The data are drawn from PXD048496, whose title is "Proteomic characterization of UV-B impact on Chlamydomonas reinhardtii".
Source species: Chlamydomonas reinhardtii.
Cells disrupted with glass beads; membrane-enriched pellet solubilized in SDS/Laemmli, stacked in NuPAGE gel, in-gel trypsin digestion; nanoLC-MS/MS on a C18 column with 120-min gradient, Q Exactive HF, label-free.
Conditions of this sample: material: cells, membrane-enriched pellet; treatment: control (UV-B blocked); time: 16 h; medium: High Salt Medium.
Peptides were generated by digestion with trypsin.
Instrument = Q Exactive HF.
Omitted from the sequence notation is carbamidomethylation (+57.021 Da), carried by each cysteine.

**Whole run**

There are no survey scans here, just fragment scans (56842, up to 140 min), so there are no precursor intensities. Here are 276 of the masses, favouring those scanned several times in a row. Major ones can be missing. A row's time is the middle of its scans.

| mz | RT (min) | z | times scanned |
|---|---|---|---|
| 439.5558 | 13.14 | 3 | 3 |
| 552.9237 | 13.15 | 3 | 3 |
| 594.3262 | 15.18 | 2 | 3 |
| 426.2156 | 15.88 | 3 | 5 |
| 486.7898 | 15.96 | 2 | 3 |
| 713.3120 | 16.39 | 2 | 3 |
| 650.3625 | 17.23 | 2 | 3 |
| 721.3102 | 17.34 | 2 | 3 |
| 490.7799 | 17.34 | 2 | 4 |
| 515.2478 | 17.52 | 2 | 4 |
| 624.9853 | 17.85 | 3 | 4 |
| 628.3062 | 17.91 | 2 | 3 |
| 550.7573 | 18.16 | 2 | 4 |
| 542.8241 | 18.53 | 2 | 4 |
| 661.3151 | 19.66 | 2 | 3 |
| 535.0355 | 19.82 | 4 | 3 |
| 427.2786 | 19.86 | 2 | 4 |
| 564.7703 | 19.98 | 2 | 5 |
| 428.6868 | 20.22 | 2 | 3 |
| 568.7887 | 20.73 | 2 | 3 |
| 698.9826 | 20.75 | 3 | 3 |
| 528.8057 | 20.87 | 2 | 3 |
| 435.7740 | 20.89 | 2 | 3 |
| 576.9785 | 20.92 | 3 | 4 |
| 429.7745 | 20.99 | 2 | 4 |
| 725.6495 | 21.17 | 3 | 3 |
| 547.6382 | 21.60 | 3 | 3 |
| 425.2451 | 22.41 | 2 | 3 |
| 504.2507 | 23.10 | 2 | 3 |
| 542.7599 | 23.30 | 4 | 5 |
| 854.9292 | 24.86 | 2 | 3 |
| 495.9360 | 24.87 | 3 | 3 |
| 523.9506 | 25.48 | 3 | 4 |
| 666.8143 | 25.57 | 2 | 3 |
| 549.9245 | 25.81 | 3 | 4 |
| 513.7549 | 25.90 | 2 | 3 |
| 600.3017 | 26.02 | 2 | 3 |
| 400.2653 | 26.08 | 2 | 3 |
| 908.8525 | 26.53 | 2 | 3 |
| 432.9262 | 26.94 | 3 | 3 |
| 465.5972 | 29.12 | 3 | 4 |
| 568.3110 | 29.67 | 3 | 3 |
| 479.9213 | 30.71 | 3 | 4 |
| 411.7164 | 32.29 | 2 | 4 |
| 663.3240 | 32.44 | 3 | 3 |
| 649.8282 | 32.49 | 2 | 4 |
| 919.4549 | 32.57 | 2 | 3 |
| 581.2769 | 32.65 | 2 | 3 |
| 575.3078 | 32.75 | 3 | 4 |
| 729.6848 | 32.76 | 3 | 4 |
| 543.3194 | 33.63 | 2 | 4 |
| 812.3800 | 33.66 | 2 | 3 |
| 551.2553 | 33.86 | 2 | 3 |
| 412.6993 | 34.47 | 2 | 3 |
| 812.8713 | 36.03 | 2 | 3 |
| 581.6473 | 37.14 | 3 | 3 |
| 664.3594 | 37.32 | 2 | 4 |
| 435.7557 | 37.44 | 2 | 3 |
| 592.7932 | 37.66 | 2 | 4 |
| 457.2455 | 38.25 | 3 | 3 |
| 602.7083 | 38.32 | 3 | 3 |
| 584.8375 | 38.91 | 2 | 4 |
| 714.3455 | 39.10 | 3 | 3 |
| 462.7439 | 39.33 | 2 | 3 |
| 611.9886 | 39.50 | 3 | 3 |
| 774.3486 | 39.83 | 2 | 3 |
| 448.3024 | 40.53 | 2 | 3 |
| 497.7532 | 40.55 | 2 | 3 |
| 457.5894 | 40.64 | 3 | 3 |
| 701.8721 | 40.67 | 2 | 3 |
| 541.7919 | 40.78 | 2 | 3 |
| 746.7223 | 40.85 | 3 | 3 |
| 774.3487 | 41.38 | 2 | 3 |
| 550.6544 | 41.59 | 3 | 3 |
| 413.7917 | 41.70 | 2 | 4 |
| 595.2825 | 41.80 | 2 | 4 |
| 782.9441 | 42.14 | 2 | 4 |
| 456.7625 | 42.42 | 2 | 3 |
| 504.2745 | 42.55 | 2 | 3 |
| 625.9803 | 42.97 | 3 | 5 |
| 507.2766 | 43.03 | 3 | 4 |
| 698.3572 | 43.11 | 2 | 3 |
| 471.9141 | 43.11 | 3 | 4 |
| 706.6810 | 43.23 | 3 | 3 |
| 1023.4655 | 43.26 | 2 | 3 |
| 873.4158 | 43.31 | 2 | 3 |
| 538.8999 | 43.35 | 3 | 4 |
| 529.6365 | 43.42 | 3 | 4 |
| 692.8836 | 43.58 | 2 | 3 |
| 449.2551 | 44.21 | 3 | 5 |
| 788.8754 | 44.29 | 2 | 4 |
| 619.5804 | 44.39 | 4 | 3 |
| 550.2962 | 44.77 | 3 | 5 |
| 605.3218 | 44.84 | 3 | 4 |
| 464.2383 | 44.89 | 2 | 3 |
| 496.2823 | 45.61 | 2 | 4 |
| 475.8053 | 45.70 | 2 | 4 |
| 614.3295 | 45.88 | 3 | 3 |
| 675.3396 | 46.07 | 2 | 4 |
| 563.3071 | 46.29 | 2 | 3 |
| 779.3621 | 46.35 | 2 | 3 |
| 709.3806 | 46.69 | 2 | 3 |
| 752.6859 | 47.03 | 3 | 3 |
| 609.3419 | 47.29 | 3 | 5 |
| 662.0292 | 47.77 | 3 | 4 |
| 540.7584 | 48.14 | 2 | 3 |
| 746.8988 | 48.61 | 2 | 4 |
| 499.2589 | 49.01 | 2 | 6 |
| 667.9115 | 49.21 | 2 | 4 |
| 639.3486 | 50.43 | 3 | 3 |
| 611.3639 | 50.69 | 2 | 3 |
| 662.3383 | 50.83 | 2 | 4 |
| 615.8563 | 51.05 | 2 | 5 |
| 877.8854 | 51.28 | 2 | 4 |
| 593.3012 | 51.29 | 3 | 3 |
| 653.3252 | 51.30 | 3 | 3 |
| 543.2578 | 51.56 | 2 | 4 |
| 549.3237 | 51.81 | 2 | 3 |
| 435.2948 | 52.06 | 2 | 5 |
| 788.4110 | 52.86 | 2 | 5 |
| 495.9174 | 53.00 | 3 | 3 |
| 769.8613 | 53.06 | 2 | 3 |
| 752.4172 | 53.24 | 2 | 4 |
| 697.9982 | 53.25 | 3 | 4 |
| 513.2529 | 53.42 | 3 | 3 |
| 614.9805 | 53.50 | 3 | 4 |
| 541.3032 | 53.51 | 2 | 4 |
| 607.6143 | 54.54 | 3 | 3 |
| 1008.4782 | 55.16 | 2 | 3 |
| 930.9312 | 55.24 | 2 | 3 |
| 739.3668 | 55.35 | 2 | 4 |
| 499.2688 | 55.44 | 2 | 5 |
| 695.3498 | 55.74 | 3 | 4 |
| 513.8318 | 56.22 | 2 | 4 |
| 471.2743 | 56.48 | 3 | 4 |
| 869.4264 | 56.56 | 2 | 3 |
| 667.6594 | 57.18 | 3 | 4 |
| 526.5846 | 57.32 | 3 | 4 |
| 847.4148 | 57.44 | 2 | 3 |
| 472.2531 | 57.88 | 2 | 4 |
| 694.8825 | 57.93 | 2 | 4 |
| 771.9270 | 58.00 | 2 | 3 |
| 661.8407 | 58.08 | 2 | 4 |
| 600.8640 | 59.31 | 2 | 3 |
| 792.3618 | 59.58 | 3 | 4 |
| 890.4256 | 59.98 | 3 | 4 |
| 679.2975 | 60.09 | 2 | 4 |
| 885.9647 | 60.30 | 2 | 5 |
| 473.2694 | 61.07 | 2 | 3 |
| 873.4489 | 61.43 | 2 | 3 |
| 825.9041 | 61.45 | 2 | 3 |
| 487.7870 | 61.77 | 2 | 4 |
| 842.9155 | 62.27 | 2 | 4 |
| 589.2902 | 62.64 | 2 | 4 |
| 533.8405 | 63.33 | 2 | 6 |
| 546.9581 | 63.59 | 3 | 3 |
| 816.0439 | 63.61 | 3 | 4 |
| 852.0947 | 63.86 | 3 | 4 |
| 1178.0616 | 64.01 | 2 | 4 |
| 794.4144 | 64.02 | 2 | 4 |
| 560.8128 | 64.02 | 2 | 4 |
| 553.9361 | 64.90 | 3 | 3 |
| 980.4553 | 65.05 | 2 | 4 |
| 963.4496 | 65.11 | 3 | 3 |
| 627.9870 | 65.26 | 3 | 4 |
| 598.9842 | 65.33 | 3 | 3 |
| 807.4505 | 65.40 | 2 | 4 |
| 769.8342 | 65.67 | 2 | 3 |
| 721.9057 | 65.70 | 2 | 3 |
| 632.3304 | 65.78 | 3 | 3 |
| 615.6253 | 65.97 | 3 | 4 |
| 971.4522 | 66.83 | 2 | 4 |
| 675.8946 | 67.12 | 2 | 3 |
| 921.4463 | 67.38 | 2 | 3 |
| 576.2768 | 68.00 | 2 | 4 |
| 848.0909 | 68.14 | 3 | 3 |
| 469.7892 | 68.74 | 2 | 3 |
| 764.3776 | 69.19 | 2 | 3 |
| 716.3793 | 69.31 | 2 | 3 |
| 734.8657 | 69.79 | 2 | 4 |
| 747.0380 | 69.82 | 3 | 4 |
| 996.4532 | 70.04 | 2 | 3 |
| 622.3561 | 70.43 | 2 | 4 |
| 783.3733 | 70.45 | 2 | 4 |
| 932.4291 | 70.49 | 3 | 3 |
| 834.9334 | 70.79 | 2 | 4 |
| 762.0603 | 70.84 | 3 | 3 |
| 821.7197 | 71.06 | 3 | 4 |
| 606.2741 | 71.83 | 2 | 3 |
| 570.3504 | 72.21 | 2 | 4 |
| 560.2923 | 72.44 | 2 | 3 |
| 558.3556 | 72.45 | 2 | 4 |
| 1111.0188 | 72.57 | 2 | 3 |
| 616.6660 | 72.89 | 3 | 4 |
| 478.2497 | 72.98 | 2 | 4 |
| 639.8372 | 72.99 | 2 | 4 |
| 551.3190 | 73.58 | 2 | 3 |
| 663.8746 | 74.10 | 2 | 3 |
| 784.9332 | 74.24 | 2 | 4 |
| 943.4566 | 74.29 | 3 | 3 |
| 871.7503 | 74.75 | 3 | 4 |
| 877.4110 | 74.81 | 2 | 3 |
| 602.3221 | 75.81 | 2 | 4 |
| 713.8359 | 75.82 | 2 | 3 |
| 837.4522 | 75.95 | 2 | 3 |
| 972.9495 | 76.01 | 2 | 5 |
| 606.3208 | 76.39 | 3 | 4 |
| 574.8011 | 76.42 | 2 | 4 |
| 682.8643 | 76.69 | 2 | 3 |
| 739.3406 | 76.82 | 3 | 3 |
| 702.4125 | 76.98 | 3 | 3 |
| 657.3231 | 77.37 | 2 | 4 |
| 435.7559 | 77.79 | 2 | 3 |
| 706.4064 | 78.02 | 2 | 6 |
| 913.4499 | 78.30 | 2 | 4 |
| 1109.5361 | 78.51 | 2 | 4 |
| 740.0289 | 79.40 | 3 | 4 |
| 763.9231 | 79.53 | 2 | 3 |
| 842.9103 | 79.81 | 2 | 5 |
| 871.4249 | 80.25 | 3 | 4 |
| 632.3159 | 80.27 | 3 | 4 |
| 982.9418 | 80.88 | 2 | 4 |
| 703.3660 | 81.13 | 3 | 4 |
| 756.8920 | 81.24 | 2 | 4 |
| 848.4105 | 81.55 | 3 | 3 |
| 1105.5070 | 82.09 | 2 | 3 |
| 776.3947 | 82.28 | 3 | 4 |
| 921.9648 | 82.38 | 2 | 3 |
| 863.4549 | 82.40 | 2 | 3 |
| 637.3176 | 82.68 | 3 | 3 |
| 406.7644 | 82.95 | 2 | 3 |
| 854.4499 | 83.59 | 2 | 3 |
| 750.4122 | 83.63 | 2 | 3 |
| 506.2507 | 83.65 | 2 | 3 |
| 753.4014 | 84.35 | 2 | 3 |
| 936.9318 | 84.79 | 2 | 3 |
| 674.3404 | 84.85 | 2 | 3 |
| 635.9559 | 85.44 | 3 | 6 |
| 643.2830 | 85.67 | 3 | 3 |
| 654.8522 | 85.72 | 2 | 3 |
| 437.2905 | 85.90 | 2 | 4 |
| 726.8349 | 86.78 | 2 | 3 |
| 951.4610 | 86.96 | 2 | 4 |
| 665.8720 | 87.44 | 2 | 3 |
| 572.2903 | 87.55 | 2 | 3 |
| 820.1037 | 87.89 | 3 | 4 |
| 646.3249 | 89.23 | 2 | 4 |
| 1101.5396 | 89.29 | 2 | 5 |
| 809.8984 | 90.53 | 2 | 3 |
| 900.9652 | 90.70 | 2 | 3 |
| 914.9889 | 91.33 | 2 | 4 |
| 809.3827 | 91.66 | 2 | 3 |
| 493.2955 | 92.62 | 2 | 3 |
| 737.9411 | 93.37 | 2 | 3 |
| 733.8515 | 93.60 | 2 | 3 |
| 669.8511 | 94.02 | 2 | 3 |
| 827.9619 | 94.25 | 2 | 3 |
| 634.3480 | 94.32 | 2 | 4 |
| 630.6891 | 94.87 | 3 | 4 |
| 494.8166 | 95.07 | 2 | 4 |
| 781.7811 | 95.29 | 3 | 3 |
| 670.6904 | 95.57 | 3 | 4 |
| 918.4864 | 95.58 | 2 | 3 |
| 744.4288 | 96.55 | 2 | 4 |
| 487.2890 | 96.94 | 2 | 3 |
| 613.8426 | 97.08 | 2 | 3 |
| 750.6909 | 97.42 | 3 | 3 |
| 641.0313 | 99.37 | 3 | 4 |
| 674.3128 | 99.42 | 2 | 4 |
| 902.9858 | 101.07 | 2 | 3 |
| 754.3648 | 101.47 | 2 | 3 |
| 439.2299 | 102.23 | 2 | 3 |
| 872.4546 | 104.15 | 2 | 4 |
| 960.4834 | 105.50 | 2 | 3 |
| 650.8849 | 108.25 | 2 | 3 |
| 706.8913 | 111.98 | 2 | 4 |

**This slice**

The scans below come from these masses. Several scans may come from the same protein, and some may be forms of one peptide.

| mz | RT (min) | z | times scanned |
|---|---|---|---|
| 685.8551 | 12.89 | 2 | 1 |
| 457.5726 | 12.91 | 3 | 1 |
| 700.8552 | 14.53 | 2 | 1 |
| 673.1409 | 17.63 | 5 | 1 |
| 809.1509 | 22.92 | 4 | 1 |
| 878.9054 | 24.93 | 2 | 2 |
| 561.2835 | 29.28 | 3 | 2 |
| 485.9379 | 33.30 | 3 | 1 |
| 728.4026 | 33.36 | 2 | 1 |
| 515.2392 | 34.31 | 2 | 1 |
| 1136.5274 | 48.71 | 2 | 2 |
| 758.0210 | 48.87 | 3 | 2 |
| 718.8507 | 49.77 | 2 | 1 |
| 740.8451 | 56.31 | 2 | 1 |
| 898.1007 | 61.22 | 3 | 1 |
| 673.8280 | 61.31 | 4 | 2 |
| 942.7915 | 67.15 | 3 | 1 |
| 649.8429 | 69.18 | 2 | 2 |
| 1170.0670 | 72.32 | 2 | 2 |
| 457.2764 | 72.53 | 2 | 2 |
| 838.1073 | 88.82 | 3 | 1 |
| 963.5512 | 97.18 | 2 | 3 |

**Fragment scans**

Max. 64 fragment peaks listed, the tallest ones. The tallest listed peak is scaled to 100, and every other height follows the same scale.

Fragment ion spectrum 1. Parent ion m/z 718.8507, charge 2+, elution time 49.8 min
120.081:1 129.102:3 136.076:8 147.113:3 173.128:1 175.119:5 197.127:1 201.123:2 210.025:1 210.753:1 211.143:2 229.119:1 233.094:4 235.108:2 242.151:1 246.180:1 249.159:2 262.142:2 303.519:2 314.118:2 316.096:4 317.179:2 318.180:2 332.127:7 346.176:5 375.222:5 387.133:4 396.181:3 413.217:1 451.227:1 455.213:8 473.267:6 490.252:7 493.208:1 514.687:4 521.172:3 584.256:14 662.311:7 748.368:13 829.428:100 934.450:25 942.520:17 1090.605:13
Interpretation: EMAYIPLEDEVK
Estimated confidence: very high, 99%
Protein: ADP,ATP carrier protein (CHLRE_08g358526v5, A8JID6)
Interpreted peaks: 129.10 y1-H2O, 136.08 imm(Y), 147.11 y1, 201.12 internal EV-CO, 211.14 internal IP, 229.12 internal EV, 233.09 a2, 235.11 internal AY, 246.18 y2, 314.12 b3-H2O, 332.13 b3, 375.22 y3, 455.21 internal PLED, 490.25 y4, 584.26 internal PLEDE, 829.43 y7, 942.52 y8

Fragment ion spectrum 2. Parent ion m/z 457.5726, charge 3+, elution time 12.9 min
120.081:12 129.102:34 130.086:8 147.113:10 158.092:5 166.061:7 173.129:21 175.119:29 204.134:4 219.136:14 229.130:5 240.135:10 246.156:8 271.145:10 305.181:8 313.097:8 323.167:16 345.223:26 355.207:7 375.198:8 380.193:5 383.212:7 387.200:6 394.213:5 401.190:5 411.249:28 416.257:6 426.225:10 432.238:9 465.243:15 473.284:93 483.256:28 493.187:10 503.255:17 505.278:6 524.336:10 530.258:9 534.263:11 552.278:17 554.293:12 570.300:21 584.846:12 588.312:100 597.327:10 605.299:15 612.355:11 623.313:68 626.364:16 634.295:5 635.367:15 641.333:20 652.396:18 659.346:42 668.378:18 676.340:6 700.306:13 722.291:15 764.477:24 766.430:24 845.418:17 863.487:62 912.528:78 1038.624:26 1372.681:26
Interpretation: APAATAASAADGAVAR
Estimated confidence: very high, 99%
Protein: Uncharacterized protein (CHLRE_12g530850v5, A0A2K3D4T2)
Interpreted peaks: 158.09 y1-NH3, 175.12 y1, 229.13 y2-NH3, 240.14 b3, 246.16 y2, 345.22 y3, 394.21 b5-H2O, 416.26 y4, 465.24 b6-H2O, 473.28 y5, 483.26 b6, 554.29 b7, 570.30 y6-H2O, 588.31 y6, 623.31 b8-H2O, 641.33 b8, 659.35 y7

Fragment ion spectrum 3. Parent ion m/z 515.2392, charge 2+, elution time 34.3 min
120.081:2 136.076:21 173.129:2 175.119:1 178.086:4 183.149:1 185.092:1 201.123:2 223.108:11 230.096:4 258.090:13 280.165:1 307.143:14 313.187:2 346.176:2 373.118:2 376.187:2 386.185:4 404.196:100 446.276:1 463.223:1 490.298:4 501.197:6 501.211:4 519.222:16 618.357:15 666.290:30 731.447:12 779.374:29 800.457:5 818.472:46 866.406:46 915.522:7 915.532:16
Interpretation: YSLFDPCK
Estimated confidence: very high, 99%
Protein: ADP,ATP carrier protein (CHLRE_08g358526v5, A8JID6)
Interpreted peaks: 120.08 imm(F), 136.08 imm(Y), 173.13 internal SL-CO, 201.12 internal SL, 223.11 a2, 230.10 internal PC-CO, 258.09 internal PC, 307.14 y2, 346.18 b3-H2O, 373.12 internal DPC, 376.19 internal LFD, 386.19 y3-H2O, 404.20 y3, 501.21 y4-H2O, 519.22 y4, 666.29 y5, 779.37 y6, 866.41 y7
Likely co-fragmented peptide: LPSIQTLTR, charge 2, m/z 514.81; its peaks: 175.12 y1, 490.30 y4, 618.36 y5, 818.47 y7, 915.52 y8

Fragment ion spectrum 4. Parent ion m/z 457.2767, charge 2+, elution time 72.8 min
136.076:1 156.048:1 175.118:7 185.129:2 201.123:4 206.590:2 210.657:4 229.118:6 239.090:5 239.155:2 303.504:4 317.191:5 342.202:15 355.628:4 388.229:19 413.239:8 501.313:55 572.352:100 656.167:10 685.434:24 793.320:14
Interpretation: [Formyl]-SILALAAAR
Estimated confidence: high, 85%
Protein: FAS1 domain-containing protein (CHLRE_06g278170v5, A0A2K3DP33)
Interpreted peaks: 175.12 y1, 185.13 internal LA, 201.12 a2, 229.12 b2, 317.19 y3, 342.20 b3, 388.23 y4, 413.24 b4, 501.31 y5, 572.35 y6, 685.43 y7

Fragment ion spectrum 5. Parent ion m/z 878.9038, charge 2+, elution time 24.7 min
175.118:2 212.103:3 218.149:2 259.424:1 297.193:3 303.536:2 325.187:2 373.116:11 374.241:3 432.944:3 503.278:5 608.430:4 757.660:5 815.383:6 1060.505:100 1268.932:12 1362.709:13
Interpretation: [Gln->pyro-Glu]-QNM[Oxidation]PNIPNCSVEGVAK
Estimated confidence: high, 90%
Protein: transketolase (CHLRE_02g080200v5, A8IAN1)
Interpreted peaks: 212.10 internal PN, 218.15 y2, 325.19 internal PNI, 373.12 b3, 374.24 y4, 503.28 y5, 1060.51 y10

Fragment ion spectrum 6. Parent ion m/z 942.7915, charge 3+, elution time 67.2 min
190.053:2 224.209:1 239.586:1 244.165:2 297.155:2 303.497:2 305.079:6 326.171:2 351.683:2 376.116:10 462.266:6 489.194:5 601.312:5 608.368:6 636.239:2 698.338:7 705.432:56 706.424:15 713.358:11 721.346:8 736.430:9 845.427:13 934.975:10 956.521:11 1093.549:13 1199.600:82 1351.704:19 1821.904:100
Interpretation: [Acetyl]-M[Oxidation]DALSAAQPDLTGVQAPGSLGDQEGLAR
Estimated confidence: low, 60%
Protein: RRM domain-containing protein (CHLRE_04g219950v5, A0A2K3DU90), if the peptide is right
Interpreted peaks: 190.05 b1, 297.16 internal AQP, 305.08 b2, 326.17 internal PDL, 376.12 b3, 489.19 b4, 1199.60 y12

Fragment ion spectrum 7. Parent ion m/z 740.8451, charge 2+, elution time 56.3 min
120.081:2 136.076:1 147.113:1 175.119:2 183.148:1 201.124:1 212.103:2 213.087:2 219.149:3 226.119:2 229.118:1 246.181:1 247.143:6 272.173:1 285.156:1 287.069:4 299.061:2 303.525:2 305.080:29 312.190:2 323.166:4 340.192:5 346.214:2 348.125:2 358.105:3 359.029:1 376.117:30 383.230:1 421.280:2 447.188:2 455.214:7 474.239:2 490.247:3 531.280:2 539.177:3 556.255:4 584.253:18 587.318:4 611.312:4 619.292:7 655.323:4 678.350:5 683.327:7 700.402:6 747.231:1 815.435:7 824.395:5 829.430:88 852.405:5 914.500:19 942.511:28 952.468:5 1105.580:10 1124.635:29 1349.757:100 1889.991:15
Compared with scan 1, this peptide measures about 43.99 Da heavier. The peaks in common include that scan's y1, y2, y4, y7 and y8. Shifted by that mass: that scan's b3 to 376.12.
Interpretation: [Formyl]-EM[Oxidation]AYIPLEDEVK
Estimated confidence: high, 90%
Protein: ADP,ATP carrier protein (CHLRE_08g358526v5, A8JID6)
Interpreted peaks: 136.08 imm(Y), 147.11 y1, 201.12 internal EV-CO, 229.12 internal EV, 246.18 y2, 287.07 b2-H2O, 305.08 b2, 348.13 a3, 358.11 b3-H2O, 376.12 b3, 455.21 internal PLED, 490.25 y4, 539.18 b4, 584.25 internal PLEDE, 619.29 y5, 683.33 internal PLEDEV, 829.43 y7, 942.51 y8, 1105.58 y9

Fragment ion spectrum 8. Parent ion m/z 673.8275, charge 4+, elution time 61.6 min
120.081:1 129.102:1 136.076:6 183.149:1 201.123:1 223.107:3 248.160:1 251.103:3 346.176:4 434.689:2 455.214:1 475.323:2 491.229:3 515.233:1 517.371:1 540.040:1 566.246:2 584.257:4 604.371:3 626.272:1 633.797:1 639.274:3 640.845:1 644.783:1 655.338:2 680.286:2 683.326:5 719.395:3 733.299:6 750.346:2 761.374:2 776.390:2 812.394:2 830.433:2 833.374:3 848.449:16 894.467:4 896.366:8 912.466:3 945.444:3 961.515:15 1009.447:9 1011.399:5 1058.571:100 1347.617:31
Interpretation: YSLFDPCKEM[Oxidation]AYIPLEDEVKTK
Estimated confidence: high, 90%
Protein: ADP,ATP carrier protein (CHLRE_08g358526v5, A8JID6)
Interpreted peaks: 120.08 imm(F), 129.10 y1-H2O, 136.08 imm(Y), 201.12 internal SL, 223.11 a2, 248.16 y2, 251.10 b2, 346.18 b3-H2O, 455.21 internal PLED, 475.32 y4, 584.26 internal PLEDE, 604.37 y5, 626.27 b5, 683.33 internal PLEDEV, 719.40 y6, 733.30 internal PCKEM[Oxidation]A, 830.43 y7-H2O, 848.45 y7, 961.52 y8, 1058.57 y9

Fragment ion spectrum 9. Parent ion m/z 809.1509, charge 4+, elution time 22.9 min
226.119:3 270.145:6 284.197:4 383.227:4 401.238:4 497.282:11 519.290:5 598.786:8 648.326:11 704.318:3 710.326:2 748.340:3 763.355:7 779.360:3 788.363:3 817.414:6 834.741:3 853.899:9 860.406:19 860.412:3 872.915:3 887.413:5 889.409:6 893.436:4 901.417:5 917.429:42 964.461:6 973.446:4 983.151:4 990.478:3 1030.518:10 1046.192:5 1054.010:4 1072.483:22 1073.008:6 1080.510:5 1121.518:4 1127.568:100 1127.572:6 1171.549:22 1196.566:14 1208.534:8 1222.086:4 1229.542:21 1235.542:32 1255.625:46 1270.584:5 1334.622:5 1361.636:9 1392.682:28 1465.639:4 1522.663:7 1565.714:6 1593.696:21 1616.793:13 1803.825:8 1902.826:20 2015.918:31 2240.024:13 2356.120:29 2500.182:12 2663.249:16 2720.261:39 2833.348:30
Interpretation: VSTLIGYGSPNKADSHDVHGAPLGPDETAATR
Estimated confidence: very high, 99%
Protein: transketolase (CHLRE_02g080200v5, A8IAN1)
Interpreted peaks: 226.12 internal GAP, 270.15 b3-H2O, 284.20 internal LIG, 383.23 b4-H2O, 401.24 b4, 519.29 y5, 648.33 y6, 763.36 y7, 860.41 y8, 917.43 y9, 973.45 y19^2, 1030.52 y10, 1054.01 b21^2, 1073.01 y21^2, 1121.52 y22-NH3^2, 1127.57 y11, 1222.09 y24^2, 1255.63 y13, 1392.68 y14, 2356.12 y23, 2500.18 y25, 2663.25 y26, 2720.26 y27, 2833.35 y28

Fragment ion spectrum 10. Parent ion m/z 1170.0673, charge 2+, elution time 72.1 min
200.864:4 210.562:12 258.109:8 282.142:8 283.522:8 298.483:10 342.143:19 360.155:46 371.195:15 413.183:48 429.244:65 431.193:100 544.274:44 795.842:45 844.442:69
Interpretation: [Gln->pyro-Glu]-QFTALQEETGMYITGEKPANK
Estimated confidence: high, 90%
Protein: ADP,ATP carrier protein (CHLRE_08g358526v5, A8JID6)
Interpreted peaks: 258.11 internal QE, 342.14 b3-H2O, 360.16 b3, 413.18 b4-H2O, 429.24 y4, 431.19 b4, 544.27 b5, 844.44 y8

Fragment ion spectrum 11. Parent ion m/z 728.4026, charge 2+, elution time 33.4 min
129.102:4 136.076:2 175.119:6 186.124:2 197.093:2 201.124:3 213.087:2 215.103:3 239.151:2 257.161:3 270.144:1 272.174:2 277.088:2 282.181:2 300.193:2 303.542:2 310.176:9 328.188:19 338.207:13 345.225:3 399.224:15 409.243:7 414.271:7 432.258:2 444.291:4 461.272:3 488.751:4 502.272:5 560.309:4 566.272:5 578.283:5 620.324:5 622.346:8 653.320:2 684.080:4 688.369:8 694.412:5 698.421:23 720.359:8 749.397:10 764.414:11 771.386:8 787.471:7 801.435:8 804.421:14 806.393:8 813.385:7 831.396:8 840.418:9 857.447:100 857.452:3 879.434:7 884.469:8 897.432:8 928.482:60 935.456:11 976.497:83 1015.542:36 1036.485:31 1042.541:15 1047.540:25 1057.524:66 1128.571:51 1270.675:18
Interpretation: GKAAIDVICNPLGK
Estimated confidence: high, 90%
Protein: ADP,ATP carrier protein (CHLRE_08g358526v5, A8JID6)
Interpreted peaks: 129.10 y1-H2O, 186.12 b2, 239.15 b3-H2O, 257.16 b3, 300.19 y3-NH3, 328.19 b7^2, 399.22 internal AIDV, 414.27 y4, 801.44 y7, 928.48 b9, 1015.54 y9, 1042.54 b10, 1270.68 y12

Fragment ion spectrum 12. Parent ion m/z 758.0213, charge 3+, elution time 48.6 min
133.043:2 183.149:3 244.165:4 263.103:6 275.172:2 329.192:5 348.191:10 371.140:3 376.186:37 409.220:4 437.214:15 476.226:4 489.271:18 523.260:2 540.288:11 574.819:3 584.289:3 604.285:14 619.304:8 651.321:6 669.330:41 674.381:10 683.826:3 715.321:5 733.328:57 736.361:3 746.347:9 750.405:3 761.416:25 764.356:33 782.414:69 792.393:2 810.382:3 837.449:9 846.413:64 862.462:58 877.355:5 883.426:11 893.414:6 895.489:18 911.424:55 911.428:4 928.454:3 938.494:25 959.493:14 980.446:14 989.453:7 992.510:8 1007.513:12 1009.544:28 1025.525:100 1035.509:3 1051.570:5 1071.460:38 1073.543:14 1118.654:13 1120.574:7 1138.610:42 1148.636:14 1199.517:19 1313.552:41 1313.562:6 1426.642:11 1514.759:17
Interpretation: DALHPTEFCQNLLEQM[Oxidation]GPR
Estimated confidence: very high, 99%
Protein: ADP,ATP carrier protein (CHLRE_08g358526v5, A8JID6)
Interpreted peaks: 133.04 imm(C(cam)), 329.19 y3, 409.22 a4, 437.21 b4, 476.23 y4, 540.29 y5-CH4SO, 604.29 y5, 669.33 y6-CH4SO, 715.32 y6-H2O, 733.33 y6, 736.36 a7, 746.35 b7-H2O, 764.36 b7, 782.41 y7-CH4SO, 846.41 y7, 883.43 a8, 893.41 b8-H2O, 911.42 b8, 959.49 y8, 1009.54 y9-CH4SO, 1071.46 b9, 1073.54 y9, 1199.52 b10, 1313.56 b11, 1426.64 b12

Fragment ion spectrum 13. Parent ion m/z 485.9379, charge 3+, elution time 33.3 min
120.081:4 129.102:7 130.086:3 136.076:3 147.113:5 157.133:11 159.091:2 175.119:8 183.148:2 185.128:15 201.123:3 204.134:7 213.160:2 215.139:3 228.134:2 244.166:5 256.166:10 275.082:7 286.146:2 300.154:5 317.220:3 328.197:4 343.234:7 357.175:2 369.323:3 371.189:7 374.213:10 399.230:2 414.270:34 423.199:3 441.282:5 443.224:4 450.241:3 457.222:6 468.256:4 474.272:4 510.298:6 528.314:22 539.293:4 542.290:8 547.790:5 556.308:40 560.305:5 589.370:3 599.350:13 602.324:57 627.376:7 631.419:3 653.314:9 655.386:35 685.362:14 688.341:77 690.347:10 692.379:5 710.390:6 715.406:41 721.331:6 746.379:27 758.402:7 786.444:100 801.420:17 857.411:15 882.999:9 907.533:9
Interpretation: GKAAIDVICNPLGK
Estimated confidence: very high, 99%
Protein: ADP,ATP carrier protein (CHLRE_08g358526v5, A8JID6)
Interpreted peaks: 120.08 b3-H2O^2, 129.10 y1-H2O, 130.09 y1-NH3, 147.11 y1, 204.13 y2, 256.17 internal AAI, 300.15 internal AID, 317.22 y3, 328.20 b4, 414.27 y4, 441.28 b5, 528.31 y5, 556.31 b6, 655.39 b7, 688.34 y6, 801.42 y7

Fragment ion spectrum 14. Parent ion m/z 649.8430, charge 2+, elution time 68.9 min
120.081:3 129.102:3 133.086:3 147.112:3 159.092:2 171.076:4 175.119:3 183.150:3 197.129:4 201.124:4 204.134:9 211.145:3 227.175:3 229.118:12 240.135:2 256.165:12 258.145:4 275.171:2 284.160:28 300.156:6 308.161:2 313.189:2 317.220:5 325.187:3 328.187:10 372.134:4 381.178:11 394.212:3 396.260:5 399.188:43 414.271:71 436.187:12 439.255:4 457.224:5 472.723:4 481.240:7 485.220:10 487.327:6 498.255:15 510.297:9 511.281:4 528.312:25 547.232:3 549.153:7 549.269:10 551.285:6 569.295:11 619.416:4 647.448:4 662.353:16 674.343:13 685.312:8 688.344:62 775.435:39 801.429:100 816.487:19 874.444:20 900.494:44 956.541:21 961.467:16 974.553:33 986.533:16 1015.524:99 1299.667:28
Compared with scan 11, this peptide measures about 157.12 Da lighter. Shared peaks include that scan's y4, y7 and y9.
Interpretation: [Formyl]-AAIDVICNPLGK
Estimated confidence: high, 90%
Protein: ADP,ATP carrier protein (CHLRE_08g358526v5, A8JID6)
Interpreted peaks: 129.10 y1-H2O, 147.11 y1, 171.08 b2, 183.15 internal PL-CO, 201.12 internal ID-CO, 204.13 y2, 211.15 internal PL, 229.12 internal ID, 256.17 a3, 284.16 b3, 300.16 internal AID, 317.22 y3, 325.19 internal NPL, 328.19 internal IDV, 372.13 internal CNP, 381.18 b4-H2O, 396.26 y4-H2O, 399.19 b4, 414.27 y4, 485.22 internal ICNP, 498.26 b5, 528.31 y5, 688.34 y6, 801.43 y7, 900.49 y8, 1015.52 y9

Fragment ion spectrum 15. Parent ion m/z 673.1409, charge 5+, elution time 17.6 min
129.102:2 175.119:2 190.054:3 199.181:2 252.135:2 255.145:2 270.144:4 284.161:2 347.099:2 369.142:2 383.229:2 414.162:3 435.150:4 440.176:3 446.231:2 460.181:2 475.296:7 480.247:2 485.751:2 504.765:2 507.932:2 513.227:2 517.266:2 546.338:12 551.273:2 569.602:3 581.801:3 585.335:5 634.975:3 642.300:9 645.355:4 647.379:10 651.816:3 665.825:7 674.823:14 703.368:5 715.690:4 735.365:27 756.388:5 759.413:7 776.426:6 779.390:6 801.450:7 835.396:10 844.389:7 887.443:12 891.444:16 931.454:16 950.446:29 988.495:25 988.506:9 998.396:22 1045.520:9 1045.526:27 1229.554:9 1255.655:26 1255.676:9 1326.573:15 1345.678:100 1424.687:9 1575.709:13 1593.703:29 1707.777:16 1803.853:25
Compared with scan 9, this peptide measures about 128.09 Da heavier. Moved by the same mass: scan 9's y5 to 647.38 (y6 here), y6 to 776.43 (y7 here), y7 to 891.44 (y8 here), y8 to 988.51 (y9 here), y9 to 1045.53 (y10 here).
Interpretation: VSTLIGYGSPNKADSHDVHGAPLGPDETAATRK
Estimated confidence: high, 90%
Protein: transketolase (CHLRE_02g080200v5, A8IAN1)
Interpreted peaks: 129.10 y1-H2O, 270.14 b3-H2O, 383.23 b4-H2O, 446.23 y8^2, 475.30 y4, 480.25 internal PLGPD, 485.75 y9-H2O^2, 546.34 y5, 647.38 y6, 715.69 y21^3, 735.37 b22^3, 759.41 y7-NH3, 776.43 y7, 891.44 y8, 988.51 y9, 1045.52 b21-NH3^2, 1045.53 y10, 1255.66 y12, 1424.69 y28^2

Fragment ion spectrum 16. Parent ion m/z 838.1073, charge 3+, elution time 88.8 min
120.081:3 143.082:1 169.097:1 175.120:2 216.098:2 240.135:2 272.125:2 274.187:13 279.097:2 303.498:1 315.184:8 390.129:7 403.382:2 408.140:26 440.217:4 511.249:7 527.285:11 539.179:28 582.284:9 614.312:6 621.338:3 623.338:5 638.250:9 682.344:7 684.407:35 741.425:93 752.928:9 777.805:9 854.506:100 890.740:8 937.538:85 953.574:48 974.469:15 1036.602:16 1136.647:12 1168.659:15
Interpretation: none found

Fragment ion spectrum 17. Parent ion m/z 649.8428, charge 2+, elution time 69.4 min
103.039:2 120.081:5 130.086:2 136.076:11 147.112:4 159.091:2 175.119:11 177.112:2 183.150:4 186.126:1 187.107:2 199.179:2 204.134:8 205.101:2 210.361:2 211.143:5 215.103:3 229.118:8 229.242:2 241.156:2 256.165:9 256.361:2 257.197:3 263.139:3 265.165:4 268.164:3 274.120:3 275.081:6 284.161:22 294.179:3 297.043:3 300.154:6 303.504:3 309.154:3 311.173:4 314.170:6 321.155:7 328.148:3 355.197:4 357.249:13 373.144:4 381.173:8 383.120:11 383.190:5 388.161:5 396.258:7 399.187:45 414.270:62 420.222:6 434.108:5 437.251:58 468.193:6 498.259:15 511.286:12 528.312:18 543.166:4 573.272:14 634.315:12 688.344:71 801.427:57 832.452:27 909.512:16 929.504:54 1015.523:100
The same precursor as scan 14. Shared peaks include scan 14's b5, y1, y2, y4, y5, y6, y7 and y9.
Interpretation: [Formyl]-AAIDVICNPLGK
Estimated confidence: high, 85%
Protein: ADP,ATP carrier protein (CHLRE_08g358526v5, A8JID6)
Interpreted peaks: 130.09 y1-NH3, 147.11 y1, 183.15 internal PL-CO, 187.11 y2-NH3, 204.13 y2, 211.14 internal PL, 215.10 internal DV, 229.12 internal ID, 256.17 a3, 268.16 internal PLG, 274.12 internal IC, 275.08 internal CN, 284.16 b3, 300.15 internal AID, 381.17 b4-H2O, 388.16 internal ICN, 396.26 y4-H2O, 399.19 b4, 414.27 y4, 498.26 b5, 511.29 y5-NH3, 528.31 y5, 688.34 y6, 801.43 y7, 1015.52 y9

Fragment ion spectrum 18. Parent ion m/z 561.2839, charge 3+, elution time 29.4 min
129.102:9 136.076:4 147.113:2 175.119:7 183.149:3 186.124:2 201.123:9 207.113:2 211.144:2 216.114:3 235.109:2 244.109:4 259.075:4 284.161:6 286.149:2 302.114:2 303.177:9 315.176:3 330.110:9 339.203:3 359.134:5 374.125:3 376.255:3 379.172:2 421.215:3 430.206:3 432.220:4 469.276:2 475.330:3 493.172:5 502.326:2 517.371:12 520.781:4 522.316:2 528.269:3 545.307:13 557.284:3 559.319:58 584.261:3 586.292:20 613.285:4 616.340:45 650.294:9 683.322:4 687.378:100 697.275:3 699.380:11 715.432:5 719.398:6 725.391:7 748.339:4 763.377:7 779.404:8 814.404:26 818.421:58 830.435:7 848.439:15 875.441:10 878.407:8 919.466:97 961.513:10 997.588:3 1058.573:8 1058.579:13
Compared with scan 8, the neutral mass is about 1010.45 Da lighter. Recurring here: that scan's y4, y6, y7, y8 and y9.
Interpretation: EM[Oxidation]AYIPLEDEVKTK
Estimated confidence: high, 90%
Protein: ADP,ATP carrier protein (CHLRE_08g358526v5, A8JID6)
Interpreted peaks: 129.10 y1-H2O, 136.08 imm(Y), 147.11 y1, 259.08 b2-H2O, 330.11 b3-H2O, 376.26 y3, 475.33 y4, 493.17 b4-H2O, 520.78 y9-H2O^2, 719.40 y6, 830.44 y7-H2O, 848.44 y7, 961.51 y8, 1058.57 y9

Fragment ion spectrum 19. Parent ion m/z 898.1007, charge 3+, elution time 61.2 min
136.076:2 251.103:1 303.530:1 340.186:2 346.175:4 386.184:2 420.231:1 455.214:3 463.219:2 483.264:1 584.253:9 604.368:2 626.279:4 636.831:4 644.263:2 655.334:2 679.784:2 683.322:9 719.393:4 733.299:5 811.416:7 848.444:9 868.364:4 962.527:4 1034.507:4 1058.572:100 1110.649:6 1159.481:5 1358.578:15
Same neutral mass as scan 8, at another charge and at about the same time. Recurring here: that scan's b2, b5, y5, y6, y7 and y9.
Interpretation: YSLFDPCKEM[Oxidation]AYIPLEDEVKTK
Estimated confidence: high, 90%
Protein: ADP,ATP carrier protein (CHLRE_08g358526v5, A8JID6)
Interpreted peaks: 136.08 imm(Y), 251.10 b2, 340.19 internal PLE, 346.18 b3-H2O, 386.18 internal PCK, 455.21 internal PLED, 463.22 internal SLFD, 584.25 internal PLEDE, 604.37 y5, 626.28 b5, 644.26 b10^2, 679.78 b11^2, 683.32 internal PLEDEV, 719.39 y6, 733.30 internal PCKEM[Oxidation]A, 848.44 y7, 1058.57 y9, 1358.58 b11

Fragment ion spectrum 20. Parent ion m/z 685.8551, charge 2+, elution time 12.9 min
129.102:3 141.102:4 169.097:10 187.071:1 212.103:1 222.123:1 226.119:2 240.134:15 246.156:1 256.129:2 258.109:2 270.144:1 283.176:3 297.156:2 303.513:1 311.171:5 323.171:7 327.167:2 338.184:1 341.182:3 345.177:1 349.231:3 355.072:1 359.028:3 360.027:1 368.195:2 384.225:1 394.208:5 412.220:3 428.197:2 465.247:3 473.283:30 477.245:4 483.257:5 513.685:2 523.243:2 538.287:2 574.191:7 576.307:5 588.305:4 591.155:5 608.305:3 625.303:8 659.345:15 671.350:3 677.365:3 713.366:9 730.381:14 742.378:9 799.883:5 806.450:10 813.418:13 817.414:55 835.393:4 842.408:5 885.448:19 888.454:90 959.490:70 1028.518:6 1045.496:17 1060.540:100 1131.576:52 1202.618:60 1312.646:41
The same neutral mass as scan 2, at another charge and at about the same time. The peaks in common include scan 2's b3, b6, y2, y5, y6 and y7.
Interpretation: APAATAASAADGAVAR
Estimated confidence: very high, 99%
Protein: Uncharacterized protein (CHLRE_12g530850v5, A0A2K3D4T2)
Interpreted peaks: 141.10 a2, 169.10 b2, 187.07 internal AD, 222.12 b3-H2O, 240.13 b3, 246.16 y2, 258.11 internal AAD, 283.18 a4, 311.17 b4, 341.18 internal PAAT, 384.23 a5, 394.21 b5-H2O, 412.22 b5, 465.25 b6-H2O, 473.28 y5, 483.26 b6, 588.31 y6, 659.35 y7, 730.38 y8, 817.41 y9, 888.45 y10, 959.49 y11, 1060.54 y12, 1131.58 y13, 1202.62 y14

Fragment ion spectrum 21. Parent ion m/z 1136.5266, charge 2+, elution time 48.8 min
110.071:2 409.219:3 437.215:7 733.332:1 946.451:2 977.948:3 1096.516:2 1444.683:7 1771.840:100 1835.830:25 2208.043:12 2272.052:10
Interpretation: DALHPTEFCQNLLEQM[Oxidation]GPR
Estimated confidence: low, 60%
Protein: ADP,ATP carrier protein (CHLRE_08g358526v5, A8JID6), if the peptide is right
Interpreted peaks: 110.07 imm(H), 409.22 a4, 437.22 b4, 733.33 y6, 977.95 y16-H2O^2, 1771.84 y15-CH4SO, 1835.83 y15, 2272.05 precursor

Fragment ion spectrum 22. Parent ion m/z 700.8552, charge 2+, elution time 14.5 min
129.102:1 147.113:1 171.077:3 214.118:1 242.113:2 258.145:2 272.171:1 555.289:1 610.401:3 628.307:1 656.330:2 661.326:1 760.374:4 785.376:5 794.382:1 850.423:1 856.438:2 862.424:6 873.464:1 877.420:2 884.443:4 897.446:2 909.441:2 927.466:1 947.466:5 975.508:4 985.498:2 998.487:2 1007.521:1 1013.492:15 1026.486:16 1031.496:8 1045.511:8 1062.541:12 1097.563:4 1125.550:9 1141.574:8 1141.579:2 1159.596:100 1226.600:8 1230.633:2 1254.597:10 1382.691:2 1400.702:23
Interpretation: [Formyl]-AAAPSISRDEVEK
Estimated confidence: moderate, 80%
Protein: transketolase (CHLRE_02g080200v5, A8IAN1), if the peptide is right
Interpreted peaks: 129.10 y1-H2O, 147.11 y1, 171.08 b2, 214.12 a3, 242.11 b3, 258.15 y2-H2O, 862.42 y7, 897.45 b9, 975.51 y8, 998.49 a10, 1026.49 b10, 1045.51 y9-NH3, 1062.54 y9, 1097.56 a11, 1125.55 b11, 1141.58 y10-H2O, 1159.60 y10, 1226.60 a12, 1230.63 y11, 1254.60 b12, 1400.70 precursor

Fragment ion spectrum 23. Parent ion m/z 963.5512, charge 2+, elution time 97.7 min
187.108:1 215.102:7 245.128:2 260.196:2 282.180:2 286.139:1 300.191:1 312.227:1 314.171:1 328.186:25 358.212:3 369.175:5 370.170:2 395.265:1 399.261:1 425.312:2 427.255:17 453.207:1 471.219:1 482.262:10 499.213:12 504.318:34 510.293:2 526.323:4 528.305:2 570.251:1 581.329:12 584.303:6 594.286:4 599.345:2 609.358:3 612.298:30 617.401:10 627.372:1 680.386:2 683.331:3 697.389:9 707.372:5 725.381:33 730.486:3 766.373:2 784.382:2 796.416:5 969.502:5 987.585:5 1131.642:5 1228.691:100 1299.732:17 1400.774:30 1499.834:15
Interpretation: DVLVVTAPGSGAEIIPFLK
Estimated confidence: very high, 99%
Protein: ADP,ATP carrier protein (CHLRE_08g358526v5, A8JID6)
Interpreted peaks: 187.11 a2, 215.10 b2, 245.13 internal PF, 260.20 y2, 300.19 a3, 312.23 internal VLV, 314.17 internal AEI, 328.19 b3, 358.21 internal IPF, 370.17 internal PGSGA, 399.26 a4, 427.26 b4, 499.21 internal PGSGAE, 504.32 y4, 526.32 b5, 609.36 b6-H2O, 617.40 y5, 627.37 b6, 730.49 y6, 987.59 y9, 1131.64 y11, 1228.69 y12, 1299.73 y13, 1400.77 y14, 1499.83 y15

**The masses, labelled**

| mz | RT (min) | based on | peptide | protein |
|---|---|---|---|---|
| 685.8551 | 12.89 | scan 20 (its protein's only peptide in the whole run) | APAATAASAADGAVAR | Uncharacterized protein (A0A2K3D4T2) (rests on one peptide) |
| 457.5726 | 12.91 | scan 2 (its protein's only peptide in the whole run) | APAATAASAADGAVAR | Uncharacterized protein (A0A2K3D4T2) (rests on one peptide) |
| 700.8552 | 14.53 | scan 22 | [Formyl]-AAAPSISRDEVEK (uncertain) | transketolase (A8IAN1), if the peptide is right |
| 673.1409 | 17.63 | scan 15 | VSTLIGYGSPNKADSHDVHGAPLGPDETAATRK | transketolase (A8IAN1) |
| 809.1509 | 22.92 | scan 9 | VSTLIGYGSPNKADSHDVHGAPLGPDETAATR | transketolase (A8IAN1) |
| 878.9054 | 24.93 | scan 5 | [Gln->pyro-Glu]-QNM[Oxidation]PNIPNCSVEGVAK | transketolase (A8IAN1) |
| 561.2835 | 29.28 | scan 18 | EM[Oxidation]AYIPLEDEVKTK | ADP,ATP carrier protein (A8JID6) |
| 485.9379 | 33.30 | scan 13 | GKAAIDVICNPLGK | ADP,ATP carrier protein (A8JID6) |
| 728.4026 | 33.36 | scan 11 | GKAAIDVICNPLGK | ADP,ATP carrier protein (A8JID6) |
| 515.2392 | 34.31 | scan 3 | YSLFDPCK | ADP,ATP carrier protein (A8JID6) |
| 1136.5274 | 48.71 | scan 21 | DALHPTEFCQNLLEQM[Oxidation]GPR (uncertain) | ADP,ATP carrier protein (A8JID6), if the peptide is right |
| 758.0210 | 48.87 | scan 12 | DALHPTEFCQNLLEQM[Oxidation]GPR | ADP,ATP carrier protein (A8JID6) |
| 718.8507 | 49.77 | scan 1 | EMAYIPLEDEVK | ADP,ATP carrier protein (A8JID6) |
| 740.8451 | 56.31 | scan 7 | [Formyl]-EM[Oxidation]AYIPLEDEVK | ADP,ATP carrier protein (A8JID6) |
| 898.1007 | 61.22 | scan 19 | YSLFDPCKEM[Oxidation]AYIPLEDEVKTK | ADP,ATP carrier protein (A8JID6) |
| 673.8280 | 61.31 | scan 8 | YSLFDPCKEM[Oxidation]AYIPLEDEVKTK | ADP,ATP carrier protein (A8JID6) |
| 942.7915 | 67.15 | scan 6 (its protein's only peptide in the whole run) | [Acetyl]-M[Oxidation]DALSAAQPDLTGVQAPGSLGDQEGLAR (uncertain) | RRM domain-containing protein (A0A2K3DU90), if the peptide is right (rests on one peptide) |
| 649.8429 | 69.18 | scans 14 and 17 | [Formyl]-AAIDVICNPLGK | ADP,ATP carrier protein (A8JID6) |
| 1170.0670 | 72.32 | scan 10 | [Gln->pyro-Glu]-QFTALQEETGMYITGEKPANK | ADP,ATP carrier protein (A8JID6) |
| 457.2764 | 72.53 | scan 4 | [Formyl]-SILALAAAR | FAS1 domain-containing protein (A0A2K3DP33) |
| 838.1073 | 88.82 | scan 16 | unassigned | - |
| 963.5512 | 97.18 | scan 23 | DVLVVTAPGSGAEIIPFLK | ADP,ATP carrier protein (A8JID6) |

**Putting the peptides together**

- Scans 1, 3, 7, 8, 10, 11, 12, 13, 14, 17, 18, 19 and 23: 9 peptides of ADP,ATP carrier protein (CHLRE_08g358526v5, A8JID6). These scans cover residues 113-131, 182-200, 472-507 and 552-572 of its 577 residues. Scan 21 may belong here too.
- Scans 5, 9 and 15: 3 peptides of transketolase (CHLRE_02g080200v5, A8IAN1). These scans cover residues 297-329 and 574-589 of its 718 residues. Scan 22 may belong here too.